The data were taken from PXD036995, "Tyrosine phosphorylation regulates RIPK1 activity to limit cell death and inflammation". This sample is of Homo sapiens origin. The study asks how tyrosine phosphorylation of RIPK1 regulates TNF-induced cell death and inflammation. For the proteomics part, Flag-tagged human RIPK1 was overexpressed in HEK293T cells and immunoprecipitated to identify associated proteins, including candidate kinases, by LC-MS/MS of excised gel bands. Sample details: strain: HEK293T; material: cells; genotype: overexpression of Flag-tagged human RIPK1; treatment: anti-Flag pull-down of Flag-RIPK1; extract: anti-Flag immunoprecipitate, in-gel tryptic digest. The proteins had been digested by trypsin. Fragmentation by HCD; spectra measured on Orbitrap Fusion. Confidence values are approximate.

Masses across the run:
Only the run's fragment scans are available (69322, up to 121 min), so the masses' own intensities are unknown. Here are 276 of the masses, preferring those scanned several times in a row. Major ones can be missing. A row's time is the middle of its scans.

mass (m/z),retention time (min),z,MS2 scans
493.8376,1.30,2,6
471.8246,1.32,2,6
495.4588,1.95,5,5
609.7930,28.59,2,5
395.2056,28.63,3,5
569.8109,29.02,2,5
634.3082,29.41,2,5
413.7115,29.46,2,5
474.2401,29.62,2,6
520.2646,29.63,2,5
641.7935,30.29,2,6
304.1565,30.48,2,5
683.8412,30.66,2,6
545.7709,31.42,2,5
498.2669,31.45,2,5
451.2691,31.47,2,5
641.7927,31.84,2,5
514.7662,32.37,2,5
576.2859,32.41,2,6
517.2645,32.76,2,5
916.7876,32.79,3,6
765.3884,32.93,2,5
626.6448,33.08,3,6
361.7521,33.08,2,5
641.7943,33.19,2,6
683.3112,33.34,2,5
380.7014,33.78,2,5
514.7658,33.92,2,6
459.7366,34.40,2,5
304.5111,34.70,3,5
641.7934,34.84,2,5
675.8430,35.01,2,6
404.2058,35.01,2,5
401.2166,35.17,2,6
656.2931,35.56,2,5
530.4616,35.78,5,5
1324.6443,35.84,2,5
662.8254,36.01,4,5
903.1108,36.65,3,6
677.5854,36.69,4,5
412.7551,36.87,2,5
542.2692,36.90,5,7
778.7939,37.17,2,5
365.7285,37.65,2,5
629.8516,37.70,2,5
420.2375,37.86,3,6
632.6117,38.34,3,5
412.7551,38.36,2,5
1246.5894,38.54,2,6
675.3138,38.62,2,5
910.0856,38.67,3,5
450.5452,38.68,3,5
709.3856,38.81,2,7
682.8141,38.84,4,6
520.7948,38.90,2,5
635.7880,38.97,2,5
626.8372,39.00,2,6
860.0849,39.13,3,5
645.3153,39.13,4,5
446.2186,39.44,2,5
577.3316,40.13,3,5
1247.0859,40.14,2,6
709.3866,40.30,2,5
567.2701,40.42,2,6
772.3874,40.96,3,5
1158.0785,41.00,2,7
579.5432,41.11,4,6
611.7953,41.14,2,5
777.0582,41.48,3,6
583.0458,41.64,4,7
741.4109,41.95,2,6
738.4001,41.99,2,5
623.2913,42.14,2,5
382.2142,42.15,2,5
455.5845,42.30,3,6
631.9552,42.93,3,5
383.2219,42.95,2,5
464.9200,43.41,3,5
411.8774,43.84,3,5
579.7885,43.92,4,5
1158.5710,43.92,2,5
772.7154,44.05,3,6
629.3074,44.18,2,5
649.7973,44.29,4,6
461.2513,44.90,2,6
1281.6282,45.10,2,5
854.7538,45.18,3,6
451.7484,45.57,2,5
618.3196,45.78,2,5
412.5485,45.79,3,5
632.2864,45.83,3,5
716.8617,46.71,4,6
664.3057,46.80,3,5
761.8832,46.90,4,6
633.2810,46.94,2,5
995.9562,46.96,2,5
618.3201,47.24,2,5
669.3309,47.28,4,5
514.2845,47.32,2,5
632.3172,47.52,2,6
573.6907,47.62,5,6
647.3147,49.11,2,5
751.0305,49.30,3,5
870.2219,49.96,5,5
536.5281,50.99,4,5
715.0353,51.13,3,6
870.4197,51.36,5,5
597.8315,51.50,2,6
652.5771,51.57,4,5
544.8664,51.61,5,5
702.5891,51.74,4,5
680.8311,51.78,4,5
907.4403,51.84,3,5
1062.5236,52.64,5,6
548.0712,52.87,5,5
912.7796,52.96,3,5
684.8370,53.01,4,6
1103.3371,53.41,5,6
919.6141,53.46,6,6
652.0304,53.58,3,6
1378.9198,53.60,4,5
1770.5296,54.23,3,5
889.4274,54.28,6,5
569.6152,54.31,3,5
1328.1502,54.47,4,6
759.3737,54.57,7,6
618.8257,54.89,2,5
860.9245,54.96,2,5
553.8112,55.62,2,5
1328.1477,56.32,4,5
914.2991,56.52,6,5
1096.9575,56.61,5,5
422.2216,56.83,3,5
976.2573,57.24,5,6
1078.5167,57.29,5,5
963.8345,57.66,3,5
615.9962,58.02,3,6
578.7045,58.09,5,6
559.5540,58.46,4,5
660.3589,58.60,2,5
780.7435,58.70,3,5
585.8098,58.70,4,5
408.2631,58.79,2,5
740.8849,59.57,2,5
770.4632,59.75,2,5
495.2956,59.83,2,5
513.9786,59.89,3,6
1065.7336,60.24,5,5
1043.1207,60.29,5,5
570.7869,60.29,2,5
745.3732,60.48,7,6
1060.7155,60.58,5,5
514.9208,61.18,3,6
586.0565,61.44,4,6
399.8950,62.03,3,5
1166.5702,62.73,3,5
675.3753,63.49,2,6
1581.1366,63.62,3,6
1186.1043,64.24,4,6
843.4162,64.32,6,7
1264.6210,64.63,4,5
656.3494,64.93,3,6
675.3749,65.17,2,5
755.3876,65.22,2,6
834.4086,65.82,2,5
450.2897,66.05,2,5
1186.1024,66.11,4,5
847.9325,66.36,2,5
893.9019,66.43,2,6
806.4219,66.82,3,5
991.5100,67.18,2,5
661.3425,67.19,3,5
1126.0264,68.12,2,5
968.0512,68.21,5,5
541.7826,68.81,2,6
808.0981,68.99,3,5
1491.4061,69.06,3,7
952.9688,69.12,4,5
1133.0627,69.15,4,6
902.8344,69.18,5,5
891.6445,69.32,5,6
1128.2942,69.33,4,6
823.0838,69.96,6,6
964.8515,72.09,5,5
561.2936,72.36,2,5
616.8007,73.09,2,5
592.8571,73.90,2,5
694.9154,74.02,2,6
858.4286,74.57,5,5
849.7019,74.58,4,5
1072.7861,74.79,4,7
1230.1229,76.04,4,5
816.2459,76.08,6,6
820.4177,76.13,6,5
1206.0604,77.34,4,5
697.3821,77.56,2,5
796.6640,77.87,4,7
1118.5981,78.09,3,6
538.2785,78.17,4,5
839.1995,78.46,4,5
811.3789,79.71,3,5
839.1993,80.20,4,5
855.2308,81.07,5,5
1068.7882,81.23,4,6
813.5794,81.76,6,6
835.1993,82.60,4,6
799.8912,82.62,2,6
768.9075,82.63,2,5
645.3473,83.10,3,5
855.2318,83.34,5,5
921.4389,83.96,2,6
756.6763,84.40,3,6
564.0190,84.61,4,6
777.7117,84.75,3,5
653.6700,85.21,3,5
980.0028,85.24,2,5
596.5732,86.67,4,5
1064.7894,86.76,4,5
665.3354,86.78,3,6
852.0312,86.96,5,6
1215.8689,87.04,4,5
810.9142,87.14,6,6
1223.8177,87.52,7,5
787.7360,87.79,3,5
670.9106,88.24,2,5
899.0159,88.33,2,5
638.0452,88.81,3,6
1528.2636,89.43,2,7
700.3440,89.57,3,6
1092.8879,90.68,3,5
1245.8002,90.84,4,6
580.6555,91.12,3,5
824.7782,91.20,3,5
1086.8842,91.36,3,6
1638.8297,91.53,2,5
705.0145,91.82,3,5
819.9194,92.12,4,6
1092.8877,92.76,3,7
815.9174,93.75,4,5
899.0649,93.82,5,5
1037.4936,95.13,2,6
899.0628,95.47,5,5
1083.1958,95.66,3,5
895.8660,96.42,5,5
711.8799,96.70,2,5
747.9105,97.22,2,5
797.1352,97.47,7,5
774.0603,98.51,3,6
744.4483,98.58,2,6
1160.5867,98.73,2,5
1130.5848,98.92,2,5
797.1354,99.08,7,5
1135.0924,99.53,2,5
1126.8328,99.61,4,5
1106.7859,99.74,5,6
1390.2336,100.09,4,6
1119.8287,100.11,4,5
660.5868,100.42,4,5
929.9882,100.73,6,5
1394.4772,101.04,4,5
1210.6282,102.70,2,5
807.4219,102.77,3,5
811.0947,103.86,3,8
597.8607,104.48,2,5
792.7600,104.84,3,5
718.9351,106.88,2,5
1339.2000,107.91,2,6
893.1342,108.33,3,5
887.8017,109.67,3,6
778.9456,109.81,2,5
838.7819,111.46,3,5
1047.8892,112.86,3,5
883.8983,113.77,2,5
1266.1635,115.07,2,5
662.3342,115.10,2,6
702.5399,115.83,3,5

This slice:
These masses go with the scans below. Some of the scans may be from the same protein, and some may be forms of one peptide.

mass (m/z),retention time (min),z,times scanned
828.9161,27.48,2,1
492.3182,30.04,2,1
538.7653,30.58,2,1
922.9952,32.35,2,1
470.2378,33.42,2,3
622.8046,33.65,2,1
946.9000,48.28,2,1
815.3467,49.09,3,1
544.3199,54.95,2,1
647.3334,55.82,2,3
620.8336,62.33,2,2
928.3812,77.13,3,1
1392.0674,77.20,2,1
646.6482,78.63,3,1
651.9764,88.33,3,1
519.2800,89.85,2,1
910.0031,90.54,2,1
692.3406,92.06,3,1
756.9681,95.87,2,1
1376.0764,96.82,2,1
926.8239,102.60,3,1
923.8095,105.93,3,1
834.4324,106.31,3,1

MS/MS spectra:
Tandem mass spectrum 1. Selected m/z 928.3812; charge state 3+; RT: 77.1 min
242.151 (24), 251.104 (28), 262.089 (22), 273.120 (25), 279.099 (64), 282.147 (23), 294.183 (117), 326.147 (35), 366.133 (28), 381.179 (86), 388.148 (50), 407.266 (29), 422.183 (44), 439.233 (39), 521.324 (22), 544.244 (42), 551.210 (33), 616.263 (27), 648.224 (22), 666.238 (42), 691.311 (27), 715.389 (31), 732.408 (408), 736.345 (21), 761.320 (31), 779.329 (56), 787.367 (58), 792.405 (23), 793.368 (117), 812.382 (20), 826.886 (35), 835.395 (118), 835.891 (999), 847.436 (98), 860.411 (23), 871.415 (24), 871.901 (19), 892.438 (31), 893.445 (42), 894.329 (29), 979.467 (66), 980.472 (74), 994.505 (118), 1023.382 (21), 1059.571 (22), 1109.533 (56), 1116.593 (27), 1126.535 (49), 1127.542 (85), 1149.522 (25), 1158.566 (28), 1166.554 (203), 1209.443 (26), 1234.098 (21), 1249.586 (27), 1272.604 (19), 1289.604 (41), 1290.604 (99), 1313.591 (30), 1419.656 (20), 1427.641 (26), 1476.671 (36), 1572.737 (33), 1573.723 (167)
Explained peaks:
y2 +FK 294.183
y3 +I 407.266
y6 +PNN 732.408
y7 +D 847.436
y8 +F 994.505
y9 +D 1109.533
y10 +G 1166.554
y11 +M[+15.9949] 1313.591
y12 +N 1427.641
b2 +YD 279.099
b3 +S 366.133
b5 +GQ 551.210
b6 +D 666.238
b7 +L 779.329
y6-NH3 715.389
y10-NH3 1149.522
y11-CH4SO 1249.586
b6-H2O 648.224
b7-H2O 761.320
a2 251.104
internal-SGQ 273.120
internal-PNN 326.147
internal-DSGQ 388.148
internal-PNNI 439.233
Likeliest peptide: YDSGQDLDEEGM[+15.9949]NM[+15.9949]GDFDPNNIFK
Est. probability: 0.99
Source protein: DnaJ homolog subfamily C member 7 (DNAJC7, Q99615)

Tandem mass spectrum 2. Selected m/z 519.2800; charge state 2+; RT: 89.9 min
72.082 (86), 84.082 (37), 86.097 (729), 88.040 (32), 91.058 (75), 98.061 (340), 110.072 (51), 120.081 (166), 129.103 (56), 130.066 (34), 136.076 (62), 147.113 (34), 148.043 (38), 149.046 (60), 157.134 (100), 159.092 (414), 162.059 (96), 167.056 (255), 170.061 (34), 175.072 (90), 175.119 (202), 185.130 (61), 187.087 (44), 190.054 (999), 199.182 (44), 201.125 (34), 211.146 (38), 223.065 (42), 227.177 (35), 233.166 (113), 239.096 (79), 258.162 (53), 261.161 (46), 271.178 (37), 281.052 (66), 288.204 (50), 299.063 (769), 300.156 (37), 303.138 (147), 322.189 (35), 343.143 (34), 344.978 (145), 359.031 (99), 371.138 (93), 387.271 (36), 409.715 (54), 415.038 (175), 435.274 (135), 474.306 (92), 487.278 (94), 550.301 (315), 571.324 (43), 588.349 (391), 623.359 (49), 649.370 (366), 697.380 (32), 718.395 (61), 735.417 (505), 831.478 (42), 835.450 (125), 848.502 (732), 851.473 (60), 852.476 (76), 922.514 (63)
Explained peaks:
y1 +R 175.119
y2 +L 288.204
y3 +V 387.271
y4 +S 474.306
y5 +N 588.349
y6 +F 735.417
y7 +L 848.502
b1 +[+42.0106]-M[+15.9949] 190.054
b2 +L 303.138
y2-NH3 271.178
y5-NH3 571.324
y6-NH3 718.395
y7-NH3 831.478
a1 162.059
precursor-CH4SO++ 487.278
internal-LF-CO 233.166
internal-LF 261.161
immonium V 72.082
immonium L/I 86.097
immonium F 120.081
Likeliest peptide: [+42.0106]-M[+15.9949]LFNSVLR
Est. probability: 0.99
Source protein: Denticleless protein homolog (DTL, Q9NZJ0)

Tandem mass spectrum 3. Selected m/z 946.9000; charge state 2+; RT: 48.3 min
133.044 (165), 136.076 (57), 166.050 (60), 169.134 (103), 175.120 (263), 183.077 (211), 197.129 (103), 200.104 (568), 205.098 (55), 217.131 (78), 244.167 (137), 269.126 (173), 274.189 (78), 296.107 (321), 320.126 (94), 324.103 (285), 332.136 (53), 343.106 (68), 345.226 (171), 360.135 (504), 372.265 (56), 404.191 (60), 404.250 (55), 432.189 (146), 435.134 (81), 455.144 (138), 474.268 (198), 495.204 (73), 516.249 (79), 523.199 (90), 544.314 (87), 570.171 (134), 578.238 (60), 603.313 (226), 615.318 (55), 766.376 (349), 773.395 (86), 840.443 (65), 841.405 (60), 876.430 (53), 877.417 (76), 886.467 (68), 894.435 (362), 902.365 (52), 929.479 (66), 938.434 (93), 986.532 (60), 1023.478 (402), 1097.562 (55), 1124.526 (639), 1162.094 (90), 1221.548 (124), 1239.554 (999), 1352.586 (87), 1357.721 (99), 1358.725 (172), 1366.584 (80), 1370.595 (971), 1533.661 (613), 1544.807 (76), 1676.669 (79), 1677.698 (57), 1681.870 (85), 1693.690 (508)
Explained peaks:
y1 +R 175.120
y2 +V 274.189
y3 +A 345.226
y4 +E 474.268
y5 +E 603.313
y6 +Y 766.376
y7 +Q 894.435
y8 +E 1023.478
y9 +T 1124.526
y10 +D 1239.554
y11 +M 1370.595
y12 +Y 1533.661
y13 +C[+57.0215] 1693.690
b2 +AQ 200.104
b3 +C[+57.0215] 360.135
b4 +Y 523.199
y7-H2O 876.430
y7-NH3 877.417
y10-H2O 1221.548
y11-H2O 1352.586
y13-NH3 1676.669
y14-H2O++ 902.365
b2-NH3 183.077
b3-NH3 343.106
a3 332.136
a4 495.204
internal-C[+57.0215]Y-CO 296.107
internal-C[+57.0215]Y 324.103
internal-C[+57.0215]YM 455.144
internal-C[+57.0215]YMD 570.171
immonium C(cam) 133.044
immonium Y 136.076
Likeliest peptide: AQC[+57.0215]YMDTEQYEEAVR
Est. probability: 0.99
Source protein: DnaJ homolog subfamily C member 7 (DNAJC7, Q99615)

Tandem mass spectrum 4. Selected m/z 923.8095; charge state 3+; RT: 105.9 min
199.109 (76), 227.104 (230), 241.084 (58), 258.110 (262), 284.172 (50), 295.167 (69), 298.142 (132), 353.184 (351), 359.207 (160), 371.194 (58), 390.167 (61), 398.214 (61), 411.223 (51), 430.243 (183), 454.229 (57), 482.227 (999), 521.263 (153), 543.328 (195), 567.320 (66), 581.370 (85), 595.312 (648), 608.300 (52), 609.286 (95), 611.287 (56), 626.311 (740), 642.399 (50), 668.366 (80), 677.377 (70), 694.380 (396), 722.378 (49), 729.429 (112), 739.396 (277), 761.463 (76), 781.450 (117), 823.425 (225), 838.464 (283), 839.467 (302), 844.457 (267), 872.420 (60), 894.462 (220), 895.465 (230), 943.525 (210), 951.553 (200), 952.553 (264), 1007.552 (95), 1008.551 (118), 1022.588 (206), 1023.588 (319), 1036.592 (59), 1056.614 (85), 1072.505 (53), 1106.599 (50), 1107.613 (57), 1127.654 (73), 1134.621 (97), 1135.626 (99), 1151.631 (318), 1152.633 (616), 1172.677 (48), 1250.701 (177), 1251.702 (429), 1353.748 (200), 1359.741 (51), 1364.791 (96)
Explained peaks:
y3 +PSR 359.207
y4 +A 430.243
y5 +I 543.328
y6 +V 642.399
y7 +S 729.429
y8 +D 844.457
y9 +V 943.525
y10 +L 1056.614
y11 +A 1127.654
y13 +PE 1353.748
y13++ 677.377
b3 +EAP 298.142
b7 668.366
b8 +L 781.450
b11-H2O 1072.505
Likeliest peptide: EAPGSLLLC[+47.9847]SAPSAAPEALVDSVIAPSR
Est. probability: 0.40
Source protein: Alpha-ketoglutarate-dependent dioxygenase alkB homolog 4 (ALKBH4, Q9NXW9), if the peptide is right

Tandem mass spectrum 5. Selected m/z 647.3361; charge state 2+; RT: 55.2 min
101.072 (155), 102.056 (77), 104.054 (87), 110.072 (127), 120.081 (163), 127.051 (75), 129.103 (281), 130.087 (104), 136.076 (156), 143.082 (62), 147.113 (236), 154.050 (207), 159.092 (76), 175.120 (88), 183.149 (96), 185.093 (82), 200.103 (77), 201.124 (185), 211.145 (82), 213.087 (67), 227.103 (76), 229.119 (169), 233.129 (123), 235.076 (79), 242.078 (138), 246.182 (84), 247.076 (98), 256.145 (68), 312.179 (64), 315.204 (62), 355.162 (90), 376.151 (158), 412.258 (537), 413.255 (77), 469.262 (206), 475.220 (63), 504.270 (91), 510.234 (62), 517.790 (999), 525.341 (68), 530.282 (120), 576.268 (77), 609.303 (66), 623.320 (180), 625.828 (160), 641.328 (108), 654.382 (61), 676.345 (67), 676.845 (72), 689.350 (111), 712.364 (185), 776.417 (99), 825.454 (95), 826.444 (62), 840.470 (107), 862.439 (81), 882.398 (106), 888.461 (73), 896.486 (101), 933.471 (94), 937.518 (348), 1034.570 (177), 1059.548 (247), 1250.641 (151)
Explained peaks:
y1 +K 147.113
y3 +PA 315.204
y4 +P 412.258
y5 +L 525.341
y6 +E 654.382
y7 +W 840.470
y8 +P 937.518
y8++ 469.262
y9 +P 1034.570
y9++ 517.790
b8 882.398
y1-H2O 129.103
y1-NH3 130.087
y2-NH3 201.124
b2-H2O 127.051
b3-H2O 242.078
internal-PPWE 510.234
internal-PPWEL 623.320
immonium E 102.056
immonium W 159.092
Likeliest peptide: GSDPPWELPPAK
Est. probability: 0.90
Source protein: Alpha-ketoglutarate-dependent dioxygenase alkB homolog 4 (ALKBH4, Q9NXW9)

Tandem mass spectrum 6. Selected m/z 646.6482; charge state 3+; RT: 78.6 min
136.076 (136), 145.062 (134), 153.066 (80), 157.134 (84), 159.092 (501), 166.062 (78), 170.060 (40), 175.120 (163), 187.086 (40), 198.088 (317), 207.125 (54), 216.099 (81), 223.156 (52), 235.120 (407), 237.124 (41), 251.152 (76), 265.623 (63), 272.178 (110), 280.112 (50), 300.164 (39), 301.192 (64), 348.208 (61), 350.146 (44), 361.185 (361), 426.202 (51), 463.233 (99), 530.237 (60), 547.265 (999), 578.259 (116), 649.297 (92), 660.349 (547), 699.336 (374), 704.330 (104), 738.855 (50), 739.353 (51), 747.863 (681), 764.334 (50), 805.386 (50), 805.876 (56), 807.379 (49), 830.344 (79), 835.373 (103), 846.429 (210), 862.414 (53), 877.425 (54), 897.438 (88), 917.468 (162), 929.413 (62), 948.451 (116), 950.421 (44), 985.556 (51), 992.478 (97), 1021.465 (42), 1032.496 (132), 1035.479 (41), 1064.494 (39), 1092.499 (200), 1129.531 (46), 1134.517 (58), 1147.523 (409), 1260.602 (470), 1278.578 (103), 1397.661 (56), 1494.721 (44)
Explained peaks:
y1 +R 175.120
y3 +GE 361.185
y4 +W 547.265
y5 +L 660.349
y6 +W 846.429
y7 +A 917.468
y8 +D 1032.496
y9 +D 1147.523
y10 +L 1260.602
y11 +H 1397.661
y11++ 699.336
y12 +P 1494.721
y12++ 747.863
y15++ +AID 897.438
b2 +GS 145.062
b3 +A 216.099
b10 1021.465
b11 +A 1092.499
b12 +W 1278.578
y4-NH3 530.237
y4-NH3++ 265.623
y12-H2O++ 738.855
y12-NH3++ 739.353
b3-H2O 198.088
b5-H2O 426.202
internal-PH-CO 207.125
internal-HL-CO 223.156
internal-PH 235.120
internal-HL 251.152
internal-DPH 350.146
internal-IDPH 463.233
internal-PHLDD 578.259
internal-PHLDDA 649.297
immonium W 159.092
Likeliest peptide: GSAIDPHLDDAWLWGER
Est. probability: 0.99
Source protein: Alpha-ketoglutarate-dependent dioxygenase alkB homolog 4 (ALKBH4, Q9NXW9)

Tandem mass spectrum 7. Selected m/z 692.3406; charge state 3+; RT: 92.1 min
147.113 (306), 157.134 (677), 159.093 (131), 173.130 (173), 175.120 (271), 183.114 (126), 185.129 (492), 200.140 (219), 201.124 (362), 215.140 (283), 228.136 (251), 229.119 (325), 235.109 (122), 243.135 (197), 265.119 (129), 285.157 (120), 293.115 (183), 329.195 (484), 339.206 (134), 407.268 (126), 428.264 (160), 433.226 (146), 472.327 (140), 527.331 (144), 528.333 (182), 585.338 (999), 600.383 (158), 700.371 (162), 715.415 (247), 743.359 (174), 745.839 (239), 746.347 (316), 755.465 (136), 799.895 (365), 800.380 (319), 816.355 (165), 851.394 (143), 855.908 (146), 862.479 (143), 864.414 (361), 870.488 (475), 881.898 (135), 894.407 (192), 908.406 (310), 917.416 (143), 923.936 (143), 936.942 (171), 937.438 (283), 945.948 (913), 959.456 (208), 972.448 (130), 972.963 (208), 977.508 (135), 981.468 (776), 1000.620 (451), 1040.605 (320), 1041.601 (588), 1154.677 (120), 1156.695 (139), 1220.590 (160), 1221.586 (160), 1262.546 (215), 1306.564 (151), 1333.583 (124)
Explained peaks: -
Likeliest peptide: unknown

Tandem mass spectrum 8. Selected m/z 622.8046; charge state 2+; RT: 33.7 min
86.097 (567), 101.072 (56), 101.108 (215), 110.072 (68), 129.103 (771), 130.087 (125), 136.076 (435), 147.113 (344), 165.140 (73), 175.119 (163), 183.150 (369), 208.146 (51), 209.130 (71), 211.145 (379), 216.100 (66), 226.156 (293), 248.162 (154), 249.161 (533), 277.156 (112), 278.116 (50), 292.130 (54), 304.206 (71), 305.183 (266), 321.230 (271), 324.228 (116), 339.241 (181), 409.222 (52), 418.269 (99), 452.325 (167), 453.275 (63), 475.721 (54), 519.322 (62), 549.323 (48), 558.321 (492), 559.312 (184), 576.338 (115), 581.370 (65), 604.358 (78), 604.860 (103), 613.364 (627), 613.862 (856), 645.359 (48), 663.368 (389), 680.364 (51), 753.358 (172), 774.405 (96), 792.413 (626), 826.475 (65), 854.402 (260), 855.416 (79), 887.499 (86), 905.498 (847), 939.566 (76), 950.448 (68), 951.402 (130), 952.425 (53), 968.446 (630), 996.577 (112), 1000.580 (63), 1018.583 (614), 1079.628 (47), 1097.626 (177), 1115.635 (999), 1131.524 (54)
Explained peaks:
y1 +R 175.119
y3 +SF 409.222
y6 +ESQ 753.358
y7 +T 854.402
y8 +N 968.446
y9 +Y 1131.524
b2 +LY 277.156
y8-H2O 950.448
y8-H2O++ 475.721
a2 249.161
immonium L/I 86.097
immonium Q 101.072
immonium Y 136.076
Likeliest peptide: LYNTESQSFR
Est. probability: 0.99
Source protein: Denticleless protein homolog (DTL, Q9NZJ0)

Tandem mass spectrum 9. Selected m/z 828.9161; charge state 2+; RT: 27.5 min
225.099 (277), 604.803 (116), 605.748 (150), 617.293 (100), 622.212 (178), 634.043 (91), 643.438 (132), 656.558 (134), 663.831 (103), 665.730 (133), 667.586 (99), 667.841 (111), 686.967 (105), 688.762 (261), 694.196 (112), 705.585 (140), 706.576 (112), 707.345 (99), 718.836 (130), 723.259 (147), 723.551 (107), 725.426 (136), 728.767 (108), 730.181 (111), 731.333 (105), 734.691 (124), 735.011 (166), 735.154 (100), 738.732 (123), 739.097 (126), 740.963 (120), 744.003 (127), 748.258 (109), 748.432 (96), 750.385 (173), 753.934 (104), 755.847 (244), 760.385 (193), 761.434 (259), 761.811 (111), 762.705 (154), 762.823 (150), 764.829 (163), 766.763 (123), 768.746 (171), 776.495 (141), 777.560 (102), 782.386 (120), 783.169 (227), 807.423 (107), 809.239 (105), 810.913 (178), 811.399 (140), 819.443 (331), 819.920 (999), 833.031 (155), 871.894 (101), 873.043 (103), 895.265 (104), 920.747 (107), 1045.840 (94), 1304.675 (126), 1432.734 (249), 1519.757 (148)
Explained peaks:
y11 1304.675
y13 +GA 1432.734
y14 +S 1519.757
y14++ 760.385
b2 +HS 225.099
precursor-H2O++ 819.920
Likeliest peptide: HSGASAEVQKEEEKK
Est. probability: 0.90
Source protein: DnaJ homolog subfamily C member 7 (DNAJC7, Q99615)

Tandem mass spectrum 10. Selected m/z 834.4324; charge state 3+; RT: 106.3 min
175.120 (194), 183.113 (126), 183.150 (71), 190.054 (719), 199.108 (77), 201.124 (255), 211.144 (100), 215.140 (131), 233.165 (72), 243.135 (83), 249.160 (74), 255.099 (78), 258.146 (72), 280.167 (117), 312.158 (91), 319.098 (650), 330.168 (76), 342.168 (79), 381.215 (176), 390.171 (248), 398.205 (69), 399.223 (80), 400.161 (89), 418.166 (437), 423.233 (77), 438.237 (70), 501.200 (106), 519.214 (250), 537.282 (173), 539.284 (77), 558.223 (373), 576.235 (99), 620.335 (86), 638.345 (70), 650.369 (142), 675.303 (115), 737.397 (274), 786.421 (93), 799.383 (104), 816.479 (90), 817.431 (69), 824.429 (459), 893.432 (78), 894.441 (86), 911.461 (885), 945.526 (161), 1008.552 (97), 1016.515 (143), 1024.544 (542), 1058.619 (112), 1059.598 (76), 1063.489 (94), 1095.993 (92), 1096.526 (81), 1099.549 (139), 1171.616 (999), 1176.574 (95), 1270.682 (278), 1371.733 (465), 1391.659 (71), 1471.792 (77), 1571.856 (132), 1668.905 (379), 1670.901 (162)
Explained peaks:
y1 +R 175.120
y3 +TF 423.233
y4 +N 537.282
y5 +L 650.369
y6 +S 737.397
y7 +S 824.429
y8 +S 911.461
y9 +I 1024.544
y10 +F 1171.616
y11 +V 1270.682
y12 +T 1371.733
y14 +TV 1571.856
y14++ 786.421
y15 +P 1668.905
b1 +[+42.0106]-M[+15.9949] 190.054
b2 +E 319.098
b3 +V 418.166
b4 +T 519.214
b5 +G 576.235
b6 +V 675.303
y8-NH3 894.441
b2-CH4SO 255.099
b3-H2O 400.161
b4-H2O 501.200
b5-H2O 558.223
a3 390.171
internal-VT-H2O 183.113
internal-PT 199.108
internal-VT 201.124
internal-VTG 258.146
internal-EVT-H2O 312.158
internal-EVT 330.168
internal-PTVT 399.223
Likeliest peptide: [+42.0106]-M[+15.9949]EVTGVSAPTVTVFISSSLNTFR
Est. probability: 0.99
Source protein: Tubulin-folding cofactor B (TBCB, Q99426)

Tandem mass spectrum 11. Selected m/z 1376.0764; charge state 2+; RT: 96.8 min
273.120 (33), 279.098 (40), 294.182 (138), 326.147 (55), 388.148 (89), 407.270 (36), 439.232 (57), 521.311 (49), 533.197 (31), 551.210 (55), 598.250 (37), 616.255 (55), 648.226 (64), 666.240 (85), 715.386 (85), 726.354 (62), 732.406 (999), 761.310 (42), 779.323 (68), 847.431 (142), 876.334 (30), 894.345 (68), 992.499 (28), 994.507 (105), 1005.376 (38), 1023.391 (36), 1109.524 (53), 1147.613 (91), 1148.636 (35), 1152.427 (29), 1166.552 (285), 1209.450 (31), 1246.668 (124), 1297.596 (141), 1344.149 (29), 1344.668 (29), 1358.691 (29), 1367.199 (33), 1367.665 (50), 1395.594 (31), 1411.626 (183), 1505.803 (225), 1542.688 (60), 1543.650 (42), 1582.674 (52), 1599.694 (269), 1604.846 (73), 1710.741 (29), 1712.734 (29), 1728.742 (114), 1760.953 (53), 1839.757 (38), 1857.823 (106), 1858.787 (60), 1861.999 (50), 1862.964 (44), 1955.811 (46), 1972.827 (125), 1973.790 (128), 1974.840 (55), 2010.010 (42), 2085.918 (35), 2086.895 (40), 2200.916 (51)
Against scan 1, the neutral mass is about 31.98 Da lighter. Shared peaks include scan 1's b7, y2, y3, y6, y7, y8, y9 and y10.
Explained peaks:
y2 +FK 294.182
y3 +I 407.270
y4 +N 521.311
y6 +PN 732.406
y7 +D 847.431
y8 +F 994.507
y9 +D 1109.524
y10 +G 1166.552
y11 +M 1297.596
y12 +N 1411.626
y13 +M 1542.688
y14 +G 1599.694
y15 +E 1728.742
y17 +DE 1972.827
y18 +L 2085.918
y19 +D 2200.916
b2 +YD 279.098
b5 +SGQ 551.210
b6 +D 666.240
b7 +L 779.323
b8 +D 894.345
b9 +E 1023.391
b10 +E 1152.427
b11 +G 1209.450
y6-NH3 715.386
y14-NH3 1582.674
y15-H2O 1710.741
y16-H2O 1839.757
y17-NH3 1955.811
b5-H2O 533.197
b6-H2O 648.226
b7-H2O 761.310
b8-H2O 876.334
b9-H2O 1005.376
internal-SGQ 273.120
internal-PNN 326.147
internal-DSGQ 388.148
internal-PNNI 439.232
Likeliest peptide: YDSGQDLDEEGMNMGDFDPNNIFK
Est. probability: 0.99
Source protein: DnaJ homolog subfamily C member 7 (DNAJC7, Q99615)

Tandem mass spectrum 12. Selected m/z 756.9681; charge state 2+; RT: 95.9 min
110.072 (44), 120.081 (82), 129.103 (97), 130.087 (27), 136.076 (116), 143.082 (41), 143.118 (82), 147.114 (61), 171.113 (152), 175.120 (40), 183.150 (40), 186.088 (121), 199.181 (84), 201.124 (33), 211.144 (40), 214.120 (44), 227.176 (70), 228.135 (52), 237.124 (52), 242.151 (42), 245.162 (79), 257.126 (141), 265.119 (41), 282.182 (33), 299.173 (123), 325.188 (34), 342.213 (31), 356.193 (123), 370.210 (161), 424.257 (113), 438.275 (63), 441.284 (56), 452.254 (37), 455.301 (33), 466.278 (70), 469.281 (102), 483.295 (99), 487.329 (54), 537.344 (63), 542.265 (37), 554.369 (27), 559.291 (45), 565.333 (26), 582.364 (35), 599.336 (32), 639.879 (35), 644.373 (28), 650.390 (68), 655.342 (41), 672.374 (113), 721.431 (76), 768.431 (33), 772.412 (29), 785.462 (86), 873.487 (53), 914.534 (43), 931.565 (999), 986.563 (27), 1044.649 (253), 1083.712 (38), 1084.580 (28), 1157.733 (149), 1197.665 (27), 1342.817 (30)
Explained peaks:
y1 +K 147.114
y4 +NLL 487.329
y5 +Y 650.390
y6 +A 721.431
y8 +PL 931.565
y9 +L 1044.649
y10 +L 1157.733
y12 +GQ 1342.817
b2 +VA 171.113
b3 +G 228.135
b4 +Q 356.193
b5 +L 469.281
b6 +L 582.364
y1-H2O 129.103
y1-NH3 130.087
y8-NH3 914.534
b5-NH3 452.254
b6-NH3 565.333
a2 143.118
a5 441.284
a6 554.369
internal-LP-CO 183.150
internal-GQ 186.088
internal-LL-CO 199.181
internal-LP 211.144
internal-LL 227.176
internal-QL 242.151
internal-AGQ 257.126
internal-PLA 282.182
internal-GQL 299.173
internal-AGQL 370.210
internal-PLAYN 559.291
internal-PLAYNL 672.374
immonium Y 136.076
Likeliest peptide: VAGQLLPLAYNLLK
Est. probability: 0.99
Source protein: Histone PARylation factor 1 (HPF1, Q9NWY4) (or a close relative)

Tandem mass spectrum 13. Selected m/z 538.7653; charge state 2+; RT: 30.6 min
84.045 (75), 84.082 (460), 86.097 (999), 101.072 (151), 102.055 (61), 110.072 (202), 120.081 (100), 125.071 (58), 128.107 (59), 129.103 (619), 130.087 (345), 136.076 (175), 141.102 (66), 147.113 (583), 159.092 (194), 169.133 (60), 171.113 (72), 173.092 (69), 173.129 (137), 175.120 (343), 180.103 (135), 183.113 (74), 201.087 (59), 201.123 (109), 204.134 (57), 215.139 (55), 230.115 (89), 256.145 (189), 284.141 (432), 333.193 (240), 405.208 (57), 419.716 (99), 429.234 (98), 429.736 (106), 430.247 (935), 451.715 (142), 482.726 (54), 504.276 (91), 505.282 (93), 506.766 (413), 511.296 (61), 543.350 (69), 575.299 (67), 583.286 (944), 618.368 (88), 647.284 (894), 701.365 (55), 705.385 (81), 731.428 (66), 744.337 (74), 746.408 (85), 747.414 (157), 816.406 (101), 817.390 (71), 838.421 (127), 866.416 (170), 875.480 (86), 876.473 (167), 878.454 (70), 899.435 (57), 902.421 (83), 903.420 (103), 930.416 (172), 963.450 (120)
Explained peaks:
y1 +K 147.113
y2 +W 333.193
y3 +P 430.247
y6 +DRD 816.406
b5 647.284
b6 +P 744.337
b7 +W 930.416
y1-H2O 129.103
y1-NH3 130.087
y7-CH4SO 899.435
b5-CH4SO 583.286
b7-CH4SO 866.416
a7 902.421
precursor-CH4SO++ 506.766
immonium K-NH3 84.082
immonium L/I 86.097
immonium W 159.092
Likeliest peptide: LM[+15.9949]DRDPWK
Est. probability: 0.99
Source protein: Alpha-ketoglutarate-dependent dioxygenase alkB homolog 4 (ALKBH4, Q9NXW9)

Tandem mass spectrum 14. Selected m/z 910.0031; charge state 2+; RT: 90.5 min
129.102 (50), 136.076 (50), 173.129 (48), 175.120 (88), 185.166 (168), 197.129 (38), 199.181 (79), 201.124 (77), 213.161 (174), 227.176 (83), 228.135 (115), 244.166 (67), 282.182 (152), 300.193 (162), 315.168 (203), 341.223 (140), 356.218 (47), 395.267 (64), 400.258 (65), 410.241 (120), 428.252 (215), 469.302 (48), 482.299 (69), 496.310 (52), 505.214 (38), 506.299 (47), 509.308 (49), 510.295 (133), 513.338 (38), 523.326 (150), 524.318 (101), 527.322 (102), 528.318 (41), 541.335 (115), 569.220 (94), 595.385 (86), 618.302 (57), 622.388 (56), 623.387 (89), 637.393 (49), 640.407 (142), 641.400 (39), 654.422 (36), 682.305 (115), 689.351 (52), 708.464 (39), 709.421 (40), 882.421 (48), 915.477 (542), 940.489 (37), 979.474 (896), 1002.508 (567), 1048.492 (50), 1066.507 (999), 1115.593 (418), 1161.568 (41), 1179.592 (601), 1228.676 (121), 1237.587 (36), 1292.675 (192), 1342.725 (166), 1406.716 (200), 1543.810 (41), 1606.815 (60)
Explained peaks:
y1 +R 175.120
y4 +SM[+15.9949]C[+57.0215] 569.220
y5 +L 682.305
y7 +TV 882.421
y8 +P 979.474
y9 +S 1066.507
y10 +L 1179.592
y11 +L 1292.675
y12 +N 1406.716
b2 +LV 213.161
b3 +S 300.193
b5 +LN 527.322
b6 +L 640.407
y5-CH4SO 618.302
y8-CH4SO 915.477
y9-CH4SO 1002.508
y9-H2O 1048.492
y10-CH4SO 1115.593
y11-CH4SO 1228.676
y12-CH4SO 1342.725
b3-H2O 282.182
b4-H2O 395.267
b5-H2O 509.308
b5-NH3 510.295
a2 185.166
internal-SL-CO 173.129
internal-LL-CO 199.181
internal-SL 201.124
internal-LL 227.176
internal-LN 228.135
internal-SLN 315.168
internal-SLNL 428.252
Likeliest peptide: LVSLNLLSPTVLSM[+15.9949]C[+57.0215]R
Est. probability: 0.99
Source protein: Alpha-ketoglutarate-dependent dioxygenase alkB homolog 4 (ALKBH4, Q9NXW9)

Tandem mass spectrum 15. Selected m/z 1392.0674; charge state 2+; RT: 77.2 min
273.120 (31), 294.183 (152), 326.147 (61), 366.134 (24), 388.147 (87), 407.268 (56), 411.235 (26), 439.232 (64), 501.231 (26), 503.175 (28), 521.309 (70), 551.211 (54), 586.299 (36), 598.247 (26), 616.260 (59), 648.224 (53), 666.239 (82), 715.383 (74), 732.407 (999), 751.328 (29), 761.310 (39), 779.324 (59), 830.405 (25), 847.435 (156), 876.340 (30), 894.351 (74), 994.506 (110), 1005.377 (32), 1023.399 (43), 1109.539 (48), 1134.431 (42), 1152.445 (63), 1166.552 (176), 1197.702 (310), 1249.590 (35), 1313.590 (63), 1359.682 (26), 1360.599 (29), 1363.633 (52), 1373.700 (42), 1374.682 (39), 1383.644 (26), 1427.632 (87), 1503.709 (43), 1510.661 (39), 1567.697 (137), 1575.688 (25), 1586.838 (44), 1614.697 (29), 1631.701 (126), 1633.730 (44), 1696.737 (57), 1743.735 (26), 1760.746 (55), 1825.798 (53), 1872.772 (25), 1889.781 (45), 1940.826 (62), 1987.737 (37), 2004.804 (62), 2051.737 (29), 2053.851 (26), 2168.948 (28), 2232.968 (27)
The same neutral mass as scan 1, at another charge and at about the same time. The peaks in common include that scan's y3, y6, y7, y8, y9, y10, y11 and y12.
Explained peaks:
y2 +FK 294.183
y3 +I 407.268
y4 +N 521.309
y6 +PN 732.407
y7 +D 847.435
y8 +F 994.506
y9 +D 1109.539
y10 +G 1166.552
y11 +M[+15.9949] 1313.590
y12 +N 1427.632
y14 +GM[+15.9949] 1631.701
y15 +E 1760.746
y16 +E 1889.781
y17 +D 2004.804
b3 +YDS 366.134
b5 +GQ 551.211
b6 +D 666.239
b7 +L 779.324
b8 +D 894.351
b9 +E 1023.399
b10 +E 1152.445
b18 2051.737
y6-NH3 715.383
y7-NH3 830.405
y11-CH4SO 1249.590
y12-CH4SO 1363.633
y13-CH4SO 1510.661
y14-CH4SO 1567.697
y15-CH4SO 1696.737
y16-NH3 1872.772
b6-H2O 648.224
b7-H2O 761.310
b8-H2O 876.340
b9-H2O 1005.377
b10-H2O 1134.431
a7 751.328
internal-SGQ 273.120
internal-PNN 326.147
internal-DSGQ 388.147
internal-PNNI 439.232
internal-PNNIF 586.299
Likeliest peptide: YDSGQDLDEEGM[+15.9949]NM[+15.9949]GDFDPNNIFK
Est. probability: 0.99
Source protein: DnaJ homolog subfamily C member 7 (DNAJC7, Q99615)

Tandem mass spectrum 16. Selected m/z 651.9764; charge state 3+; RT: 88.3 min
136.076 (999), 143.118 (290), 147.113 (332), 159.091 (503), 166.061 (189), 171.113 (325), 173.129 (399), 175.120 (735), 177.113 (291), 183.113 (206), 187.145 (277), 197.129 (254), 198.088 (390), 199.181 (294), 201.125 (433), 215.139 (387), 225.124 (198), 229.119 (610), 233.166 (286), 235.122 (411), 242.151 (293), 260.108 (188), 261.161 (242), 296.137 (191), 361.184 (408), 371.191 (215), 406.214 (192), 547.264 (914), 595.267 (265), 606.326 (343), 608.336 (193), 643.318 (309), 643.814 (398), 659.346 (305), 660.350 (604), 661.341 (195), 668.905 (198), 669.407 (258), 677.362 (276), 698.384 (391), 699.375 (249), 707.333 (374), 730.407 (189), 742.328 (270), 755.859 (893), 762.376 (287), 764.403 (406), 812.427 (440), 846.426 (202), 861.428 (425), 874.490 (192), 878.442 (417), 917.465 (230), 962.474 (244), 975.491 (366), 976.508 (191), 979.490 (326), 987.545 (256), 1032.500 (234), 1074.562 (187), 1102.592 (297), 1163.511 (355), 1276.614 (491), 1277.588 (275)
Explained peaks: -
Likeliest peptide: no reliable match

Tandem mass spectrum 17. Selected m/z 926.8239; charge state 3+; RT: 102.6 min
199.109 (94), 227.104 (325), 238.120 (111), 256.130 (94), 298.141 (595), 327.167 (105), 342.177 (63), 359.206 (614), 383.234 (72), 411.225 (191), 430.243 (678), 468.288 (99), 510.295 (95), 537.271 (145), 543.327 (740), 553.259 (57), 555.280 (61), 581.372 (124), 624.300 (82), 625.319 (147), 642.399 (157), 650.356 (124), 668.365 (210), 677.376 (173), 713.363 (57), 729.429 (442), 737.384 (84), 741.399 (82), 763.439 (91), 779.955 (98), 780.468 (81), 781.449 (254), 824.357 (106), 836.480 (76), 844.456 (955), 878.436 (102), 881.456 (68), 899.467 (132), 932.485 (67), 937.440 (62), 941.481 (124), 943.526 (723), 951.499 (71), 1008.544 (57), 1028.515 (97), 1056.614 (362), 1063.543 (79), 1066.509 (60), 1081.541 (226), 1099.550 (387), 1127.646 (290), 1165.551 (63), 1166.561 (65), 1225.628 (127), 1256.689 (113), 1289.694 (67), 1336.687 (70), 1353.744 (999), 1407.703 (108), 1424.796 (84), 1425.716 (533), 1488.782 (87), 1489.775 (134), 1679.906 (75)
Explained peaks:
y3 +PSR 359.206
y4 +A 430.243
y5 +I 543.327
y6 +V 642.399
y7 +S 729.429
y8 +D 844.456
y9 +V 943.526
y10 +L 1056.614
y11 +A 1127.646
y12 +E 1256.689
y13 +P 1353.744
y13++ 677.376
y17 1679.906
y26++ 1289.694
b3 +EAP 298.141
b6 +GSL 555.280
b7 +L 668.365
b8 +L 781.449
b9 +C[+57.0215] 941.481
b10 +S 1028.515
b11 +A 1099.550
b15 1425.716
y3-NH3 342.177
b6-H2O 537.271
b7-H2O 650.356
b8-H2O 763.439
b11-H2O 1081.541
b15-H2O 1407.703
internal-PE-CO 199.109
internal-PE 227.104
internal-SAP-H2O 238.120
internal-SAP 256.130
internal-APSA 327.167
internal-PEAL 411.225
internal-PEALV 510.295
internal-PGSLLL 581.372
internal-PEALVD 625.319
Likeliest peptide: EAPGSLLLC[+57.0215]SAPSAAPEALVDSVIAPSR
Est. probability: 0.99
Source protein: Alpha-ketoglutarate-dependent dioxygenase alkB homolog 4 (ALKBH4, Q9NXW9)

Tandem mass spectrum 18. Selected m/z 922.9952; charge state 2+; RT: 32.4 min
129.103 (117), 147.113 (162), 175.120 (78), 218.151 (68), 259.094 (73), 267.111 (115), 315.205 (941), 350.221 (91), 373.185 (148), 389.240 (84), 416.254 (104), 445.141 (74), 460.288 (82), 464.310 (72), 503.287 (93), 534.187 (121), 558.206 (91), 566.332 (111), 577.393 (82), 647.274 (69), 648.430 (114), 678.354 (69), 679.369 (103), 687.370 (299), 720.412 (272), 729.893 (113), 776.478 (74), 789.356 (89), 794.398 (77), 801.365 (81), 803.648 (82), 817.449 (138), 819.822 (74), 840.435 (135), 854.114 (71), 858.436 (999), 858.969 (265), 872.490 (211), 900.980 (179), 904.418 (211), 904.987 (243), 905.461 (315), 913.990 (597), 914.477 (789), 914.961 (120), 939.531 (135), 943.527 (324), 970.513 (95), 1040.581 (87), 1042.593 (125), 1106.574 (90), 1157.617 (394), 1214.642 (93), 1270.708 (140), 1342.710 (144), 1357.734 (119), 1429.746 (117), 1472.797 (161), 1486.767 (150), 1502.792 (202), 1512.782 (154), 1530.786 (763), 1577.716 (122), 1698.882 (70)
Explained peaks:
y1 +K 147.113
y2 +A 218.151
y3 +P 315.205
y4 +T 416.254
y5 +S 503.287
y11 1106.574
y15 1472.797
b3 +ESR 373.185
b9 939.531
b10 +T 1040.581
b12 +SS 1214.642
b13 +Q 1342.710
b14 +S 1429.746
b15 +T 1530.786
b17 +PA 1698.882
y1-H2O 129.103
y14-H2O 1357.734
y14-H2O++ 679.369
b15-H2O 1512.782
a15 1502.792
precursor-H2O++ 913.990
precursor-NH3++ 914.477
Likeliest peptide: ESRPGLVTVTSSQSTPAK
Est. probability: 0.99
Source protein: Denticleless protein homolog (DTL, Q9NZJ0)
Likely co-fragmented peptide: EEETSIDVAGKPNEVTK (2+, m/z 923.45): b2 259.094, y6 687.370, y8 872.490, y9 943.527, y10 1042.593, y11 1157.617, y12 1270.708

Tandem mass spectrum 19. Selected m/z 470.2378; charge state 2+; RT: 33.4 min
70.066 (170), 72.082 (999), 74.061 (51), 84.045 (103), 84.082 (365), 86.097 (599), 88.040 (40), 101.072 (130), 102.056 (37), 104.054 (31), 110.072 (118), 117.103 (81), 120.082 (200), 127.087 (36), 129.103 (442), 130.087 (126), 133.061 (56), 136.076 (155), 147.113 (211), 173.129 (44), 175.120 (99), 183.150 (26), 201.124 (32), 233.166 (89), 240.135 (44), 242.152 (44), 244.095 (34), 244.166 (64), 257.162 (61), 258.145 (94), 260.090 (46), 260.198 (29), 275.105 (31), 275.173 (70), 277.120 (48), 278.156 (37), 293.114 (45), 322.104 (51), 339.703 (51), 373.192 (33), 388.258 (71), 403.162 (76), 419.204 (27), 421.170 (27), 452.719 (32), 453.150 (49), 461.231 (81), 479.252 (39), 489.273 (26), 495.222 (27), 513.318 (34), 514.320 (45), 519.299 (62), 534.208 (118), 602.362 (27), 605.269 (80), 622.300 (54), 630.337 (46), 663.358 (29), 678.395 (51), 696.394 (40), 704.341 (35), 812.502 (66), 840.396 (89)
Explained peaks:
y1 +K 147.113
y2 +Q 275.173
y3 +I 388.258
y4 +M 519.299
b3 +YQE 421.170
y1-H2O 129.103
y1-NH3 130.087
y2-H2O 257.162
y2-NH3 258.145
y5-H2O 630.337
b2-NH3 275.105
b3-H2O 403.162
b4-H2O 534.208
precursor-H2O++ 461.231
internal-MIQ 373.192
immonium E-H2O 84.045
immonium K-NH3 84.082
immonium L/I 86.097
immonium Q 101.072
immonium E 102.056
immonium M 104.054
immonium Y 136.076
Likeliest peptide: YQEMIQK
Est. probability: 0.90
Source protein: Sodium channel and clathrin linker 1 (SCLT1, Q96NL6)

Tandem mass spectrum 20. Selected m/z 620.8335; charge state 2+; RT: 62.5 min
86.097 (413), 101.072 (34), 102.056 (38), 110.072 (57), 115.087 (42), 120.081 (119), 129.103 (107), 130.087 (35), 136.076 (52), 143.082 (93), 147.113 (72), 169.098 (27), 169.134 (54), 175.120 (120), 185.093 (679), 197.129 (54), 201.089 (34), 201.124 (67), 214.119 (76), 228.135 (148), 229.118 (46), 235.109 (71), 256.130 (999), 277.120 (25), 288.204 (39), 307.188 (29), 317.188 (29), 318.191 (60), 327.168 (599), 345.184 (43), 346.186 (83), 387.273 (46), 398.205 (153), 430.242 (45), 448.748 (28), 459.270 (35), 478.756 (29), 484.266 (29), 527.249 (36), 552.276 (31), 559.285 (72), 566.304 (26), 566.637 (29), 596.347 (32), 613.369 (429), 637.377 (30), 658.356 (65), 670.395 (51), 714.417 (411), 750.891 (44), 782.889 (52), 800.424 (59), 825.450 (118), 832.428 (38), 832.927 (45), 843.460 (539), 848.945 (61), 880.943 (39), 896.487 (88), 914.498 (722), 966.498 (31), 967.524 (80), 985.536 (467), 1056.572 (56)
Explained peaks:
y1 +R 175.120
y2 +L 288.204
y3 +V 387.273
y5 +PE 613.369
y6 +T 714.417
y7 +E 843.460
y8 +A 914.498
y9 +A 985.536
y10 +A 1056.572
b2 +[+42.0106]-AA 185.093
b3 +A 256.130
b4 +A 327.168
b5 +A 398.205
b6 +E 527.249
y5-NH3 596.347
y7-H2O 825.450
y8-H2O 896.487
y8-H2O++ 448.748
y9-H2O 967.524
y9-H2O++ 484.266
a3 228.135
internal-AA-CO 115.087
internal-AA 143.082
internal-AE 201.089
internal-EV-CO 201.124
internal-AAA 214.119
internal-EV 229.118
immonium L/I 86.097
immonium E 102.056
Likeliest peptide: [+42.0106]-AAAAAETPEVLR
Est. probability: 0.99
Source protein: Alpha-ketoglutarate-dependent dioxygenase alkB homolog 4 (ALKBH4, Q9NXW9)

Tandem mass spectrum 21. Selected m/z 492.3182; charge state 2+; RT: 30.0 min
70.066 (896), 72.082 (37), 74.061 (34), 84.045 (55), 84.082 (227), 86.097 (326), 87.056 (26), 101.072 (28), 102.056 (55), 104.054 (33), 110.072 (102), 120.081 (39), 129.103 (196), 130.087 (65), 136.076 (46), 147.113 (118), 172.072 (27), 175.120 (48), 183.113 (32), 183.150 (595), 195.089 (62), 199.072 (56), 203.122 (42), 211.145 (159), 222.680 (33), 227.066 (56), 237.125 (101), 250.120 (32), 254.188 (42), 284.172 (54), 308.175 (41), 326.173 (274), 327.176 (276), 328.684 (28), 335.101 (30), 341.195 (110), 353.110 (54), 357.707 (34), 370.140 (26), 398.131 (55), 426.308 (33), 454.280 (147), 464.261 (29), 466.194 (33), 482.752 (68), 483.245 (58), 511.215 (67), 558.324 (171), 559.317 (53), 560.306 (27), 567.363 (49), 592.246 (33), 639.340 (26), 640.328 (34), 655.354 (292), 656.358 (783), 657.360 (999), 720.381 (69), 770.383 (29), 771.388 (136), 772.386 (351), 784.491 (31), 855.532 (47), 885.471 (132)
Explained peaks:
y1 +K 147.113
y5 558.324
y7 +LI 784.491
y8 +A 855.532
b4 426.308
y1-H2O 129.103
y1-NH3 130.087
b2-NH3 183.113
immonium P 70.066
immonium V 72.082
immonium Q-NH3 84.045
immonium K-NH3 84.082
immonium L/I 86.097
immonium Q 101.072
Likeliest peptide: KALIPVSQK
Est. probability: 0.98
Source protein: Denticleless protein homolog (DTL, Q9NZJ0)

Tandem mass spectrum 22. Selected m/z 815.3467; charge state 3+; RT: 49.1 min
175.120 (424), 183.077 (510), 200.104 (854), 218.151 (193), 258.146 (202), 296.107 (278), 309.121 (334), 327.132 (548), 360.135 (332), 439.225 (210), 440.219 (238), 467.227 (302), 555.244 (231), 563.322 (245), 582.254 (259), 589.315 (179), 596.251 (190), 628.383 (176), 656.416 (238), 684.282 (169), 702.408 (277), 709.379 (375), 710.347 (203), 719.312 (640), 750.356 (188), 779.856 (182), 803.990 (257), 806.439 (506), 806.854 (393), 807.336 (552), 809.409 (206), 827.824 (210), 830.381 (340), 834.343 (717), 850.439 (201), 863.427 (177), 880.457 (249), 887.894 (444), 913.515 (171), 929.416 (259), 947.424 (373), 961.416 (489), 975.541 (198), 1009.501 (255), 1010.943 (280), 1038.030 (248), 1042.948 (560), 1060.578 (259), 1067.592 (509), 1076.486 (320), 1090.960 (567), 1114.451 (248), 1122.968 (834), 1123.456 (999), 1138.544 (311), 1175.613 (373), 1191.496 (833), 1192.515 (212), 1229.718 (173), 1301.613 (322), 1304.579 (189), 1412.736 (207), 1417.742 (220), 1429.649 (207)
Explained peaks:
y3 +YEK 439.225
y5 +RD 710.347
y6 +V 809.409
y7 +A 880.457
y8 +E 1009.501
y9 +E 1138.544
y10 +Y 1301.613
y11 +Q 1429.649
y12++ +E 779.856
y13++ +T 830.381
y14++ +D 887.894
y15++ +M[+15.9949] 961.416
y16++ +Y 1042.948
y17++ +C[+57.0215] 1122.968
b2 +AQ 200.104
b3 +C[+57.0215] 360.135
y2-H2O 258.146
y7-NH3 863.427
y15-CH4SO++ 929.416
y16-CH4SO++ 1010.943
y17-CH4SO++ 1090.960
y17-NH3++ 1114.451
b2-NH3 183.077
Likeliest peptide: AQC[+57.0215]YM[+15.9949]DTEQYEEAVRDYEK
Est. probability: 0.99
Source protein: DnaJ homolog subfamily C member 7 (DNAJC7, Q99615)

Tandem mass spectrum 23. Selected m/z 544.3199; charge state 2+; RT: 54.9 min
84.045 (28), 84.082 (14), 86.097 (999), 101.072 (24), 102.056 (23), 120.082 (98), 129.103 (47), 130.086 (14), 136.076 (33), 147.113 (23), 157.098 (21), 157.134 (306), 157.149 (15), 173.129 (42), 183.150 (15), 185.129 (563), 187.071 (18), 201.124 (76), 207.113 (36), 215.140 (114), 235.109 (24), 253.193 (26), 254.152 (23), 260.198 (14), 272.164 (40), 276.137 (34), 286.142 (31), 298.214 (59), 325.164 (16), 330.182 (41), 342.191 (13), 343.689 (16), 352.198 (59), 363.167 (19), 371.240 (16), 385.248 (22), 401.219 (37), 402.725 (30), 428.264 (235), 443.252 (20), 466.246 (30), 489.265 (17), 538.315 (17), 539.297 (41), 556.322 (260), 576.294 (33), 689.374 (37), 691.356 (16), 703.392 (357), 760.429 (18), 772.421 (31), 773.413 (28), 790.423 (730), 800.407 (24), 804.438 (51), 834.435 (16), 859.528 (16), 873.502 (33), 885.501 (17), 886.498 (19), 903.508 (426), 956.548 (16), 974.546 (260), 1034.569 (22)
Explained peaks:
y2 +PV 215.140
y3 +R 371.240
y4 +G 428.264
y5 +Q 556.322
y6 +F 703.392
y6++ 352.198
y7 +S 790.423
y8 +L 903.508
y9 +A 974.546
b2 +IA 185.129
b3 +L 298.214
b4 +S 385.248
b8 873.502
y5-NH3 539.297
y6-NH3++ 343.689
y8-H2O 885.501
y8-H2O++ 443.252
a2 157.134
internal-LS-CO 173.129
internal-LS 201.124
internal-SF-CO 207.113
internal-SF 235.109
internal-ALS-H2O 254.152
internal-ALS 272.164
internal-FQ 276.137
internal-QGR 342.191
internal-SFQ 363.167
immonium Q-NH3 84.045
immonium L/I 86.097
immonium Q 101.072
immonium F 120.082
Likeliest peptide: IALSFQGRPV
Est. probability: 0.99
Source protein: Alpha-ketoglutarate-dependent dioxygenase alkB homolog 4 (ALKBH4, Q9NXW9)

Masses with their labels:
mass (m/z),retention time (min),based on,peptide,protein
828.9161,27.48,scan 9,HSGASAEVQKEEEKK,DNAJC7
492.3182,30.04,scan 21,KALIPVSQK,DTL
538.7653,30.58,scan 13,LM[+15.9949]DRDPWK,ALKBH4
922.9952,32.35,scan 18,ESRPGLVTVTSSQSTPAK,DTL
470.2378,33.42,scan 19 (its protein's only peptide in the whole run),YQEMIQK,SCLT1 (rests on one peptide)
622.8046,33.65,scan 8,LYNTESQSFR,DTL
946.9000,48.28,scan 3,AQC[+57.0215]YMDTEQYEEAVR,DNAJC7
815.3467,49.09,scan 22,AQC[+57.0215]YM[+15.9949]DTEQYEEAVRDYEK,DNAJC7
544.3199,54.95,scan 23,IALSFQGRPV,ALKBH4
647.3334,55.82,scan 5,GSDPPWELPPAK,ALKBH4
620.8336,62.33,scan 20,[+42.0106]-AAAAAETPEVLR,ALKBH4
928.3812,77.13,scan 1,YDSGQDLDEEGM[+15.9949]NM[+15.9949]GDFDPNNIFK,DNAJC7
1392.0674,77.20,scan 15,YDSGQDLDEEGM[+15.9949]NM[+15.9949]GDFDPNNIFK,DNAJC7
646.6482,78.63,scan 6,GSAIDPHLDDAWLWGER,ALKBH4
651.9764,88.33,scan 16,no label,-
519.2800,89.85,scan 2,[+42.0106]-M[+15.9949]LFNSVLR,DTL
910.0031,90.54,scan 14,LVSLNLLSPTVLSM[+15.9949]C[+57.0215]R,ALKBH4
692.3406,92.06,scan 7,no label,-
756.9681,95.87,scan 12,VAGQLLPLAYNLLK,HPF1 (or a close relative)
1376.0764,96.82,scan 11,YDSGQDLDEEGMNMGDFDPNNIFK,DNAJC7
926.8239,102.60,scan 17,EAPGSLLLC[+57.0215]SAPSAAPEALVDSVIAPSR,ALKBH4
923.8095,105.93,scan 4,EAPGSLLLC[+47.9847]SAPSAAPEALVDSVIAPSR (only a guess),"ALKBH4, if the peptide is right"
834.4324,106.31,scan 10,[+42.0106]-M[+15.9949]EVTGVSAPTVTVFISSSLNTFR,TBCB

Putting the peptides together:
- Scans 1, 3, 9, 11, 15 and 22: 4 peptides of DnaJ homolog subfamily C member 7 (DNAJC7, Q99615). These scans cover residues 335-353, 413-427 and 447-470 of its 494 residues.
- Scans 2, 8, 18 and 21: 4 peptides of Denticleless protein homolog (DTL, Q9NZJ0). These scans cover residues 1-8, 78-87, 415-432 and 529-537 of its 730 residues.
- Scans 5, 6, 13, 14, 17, 20 and 23: 7 peptides of Alpha-ketoglutarate-dependent dioxygenase alkB homolog 4 (ALKBH4, Q9NXW9). These scans cover residues 2-13, 31-42, 91-98, 163-223 and 293-302 of its 302 residues. Scan 4 may belong here too.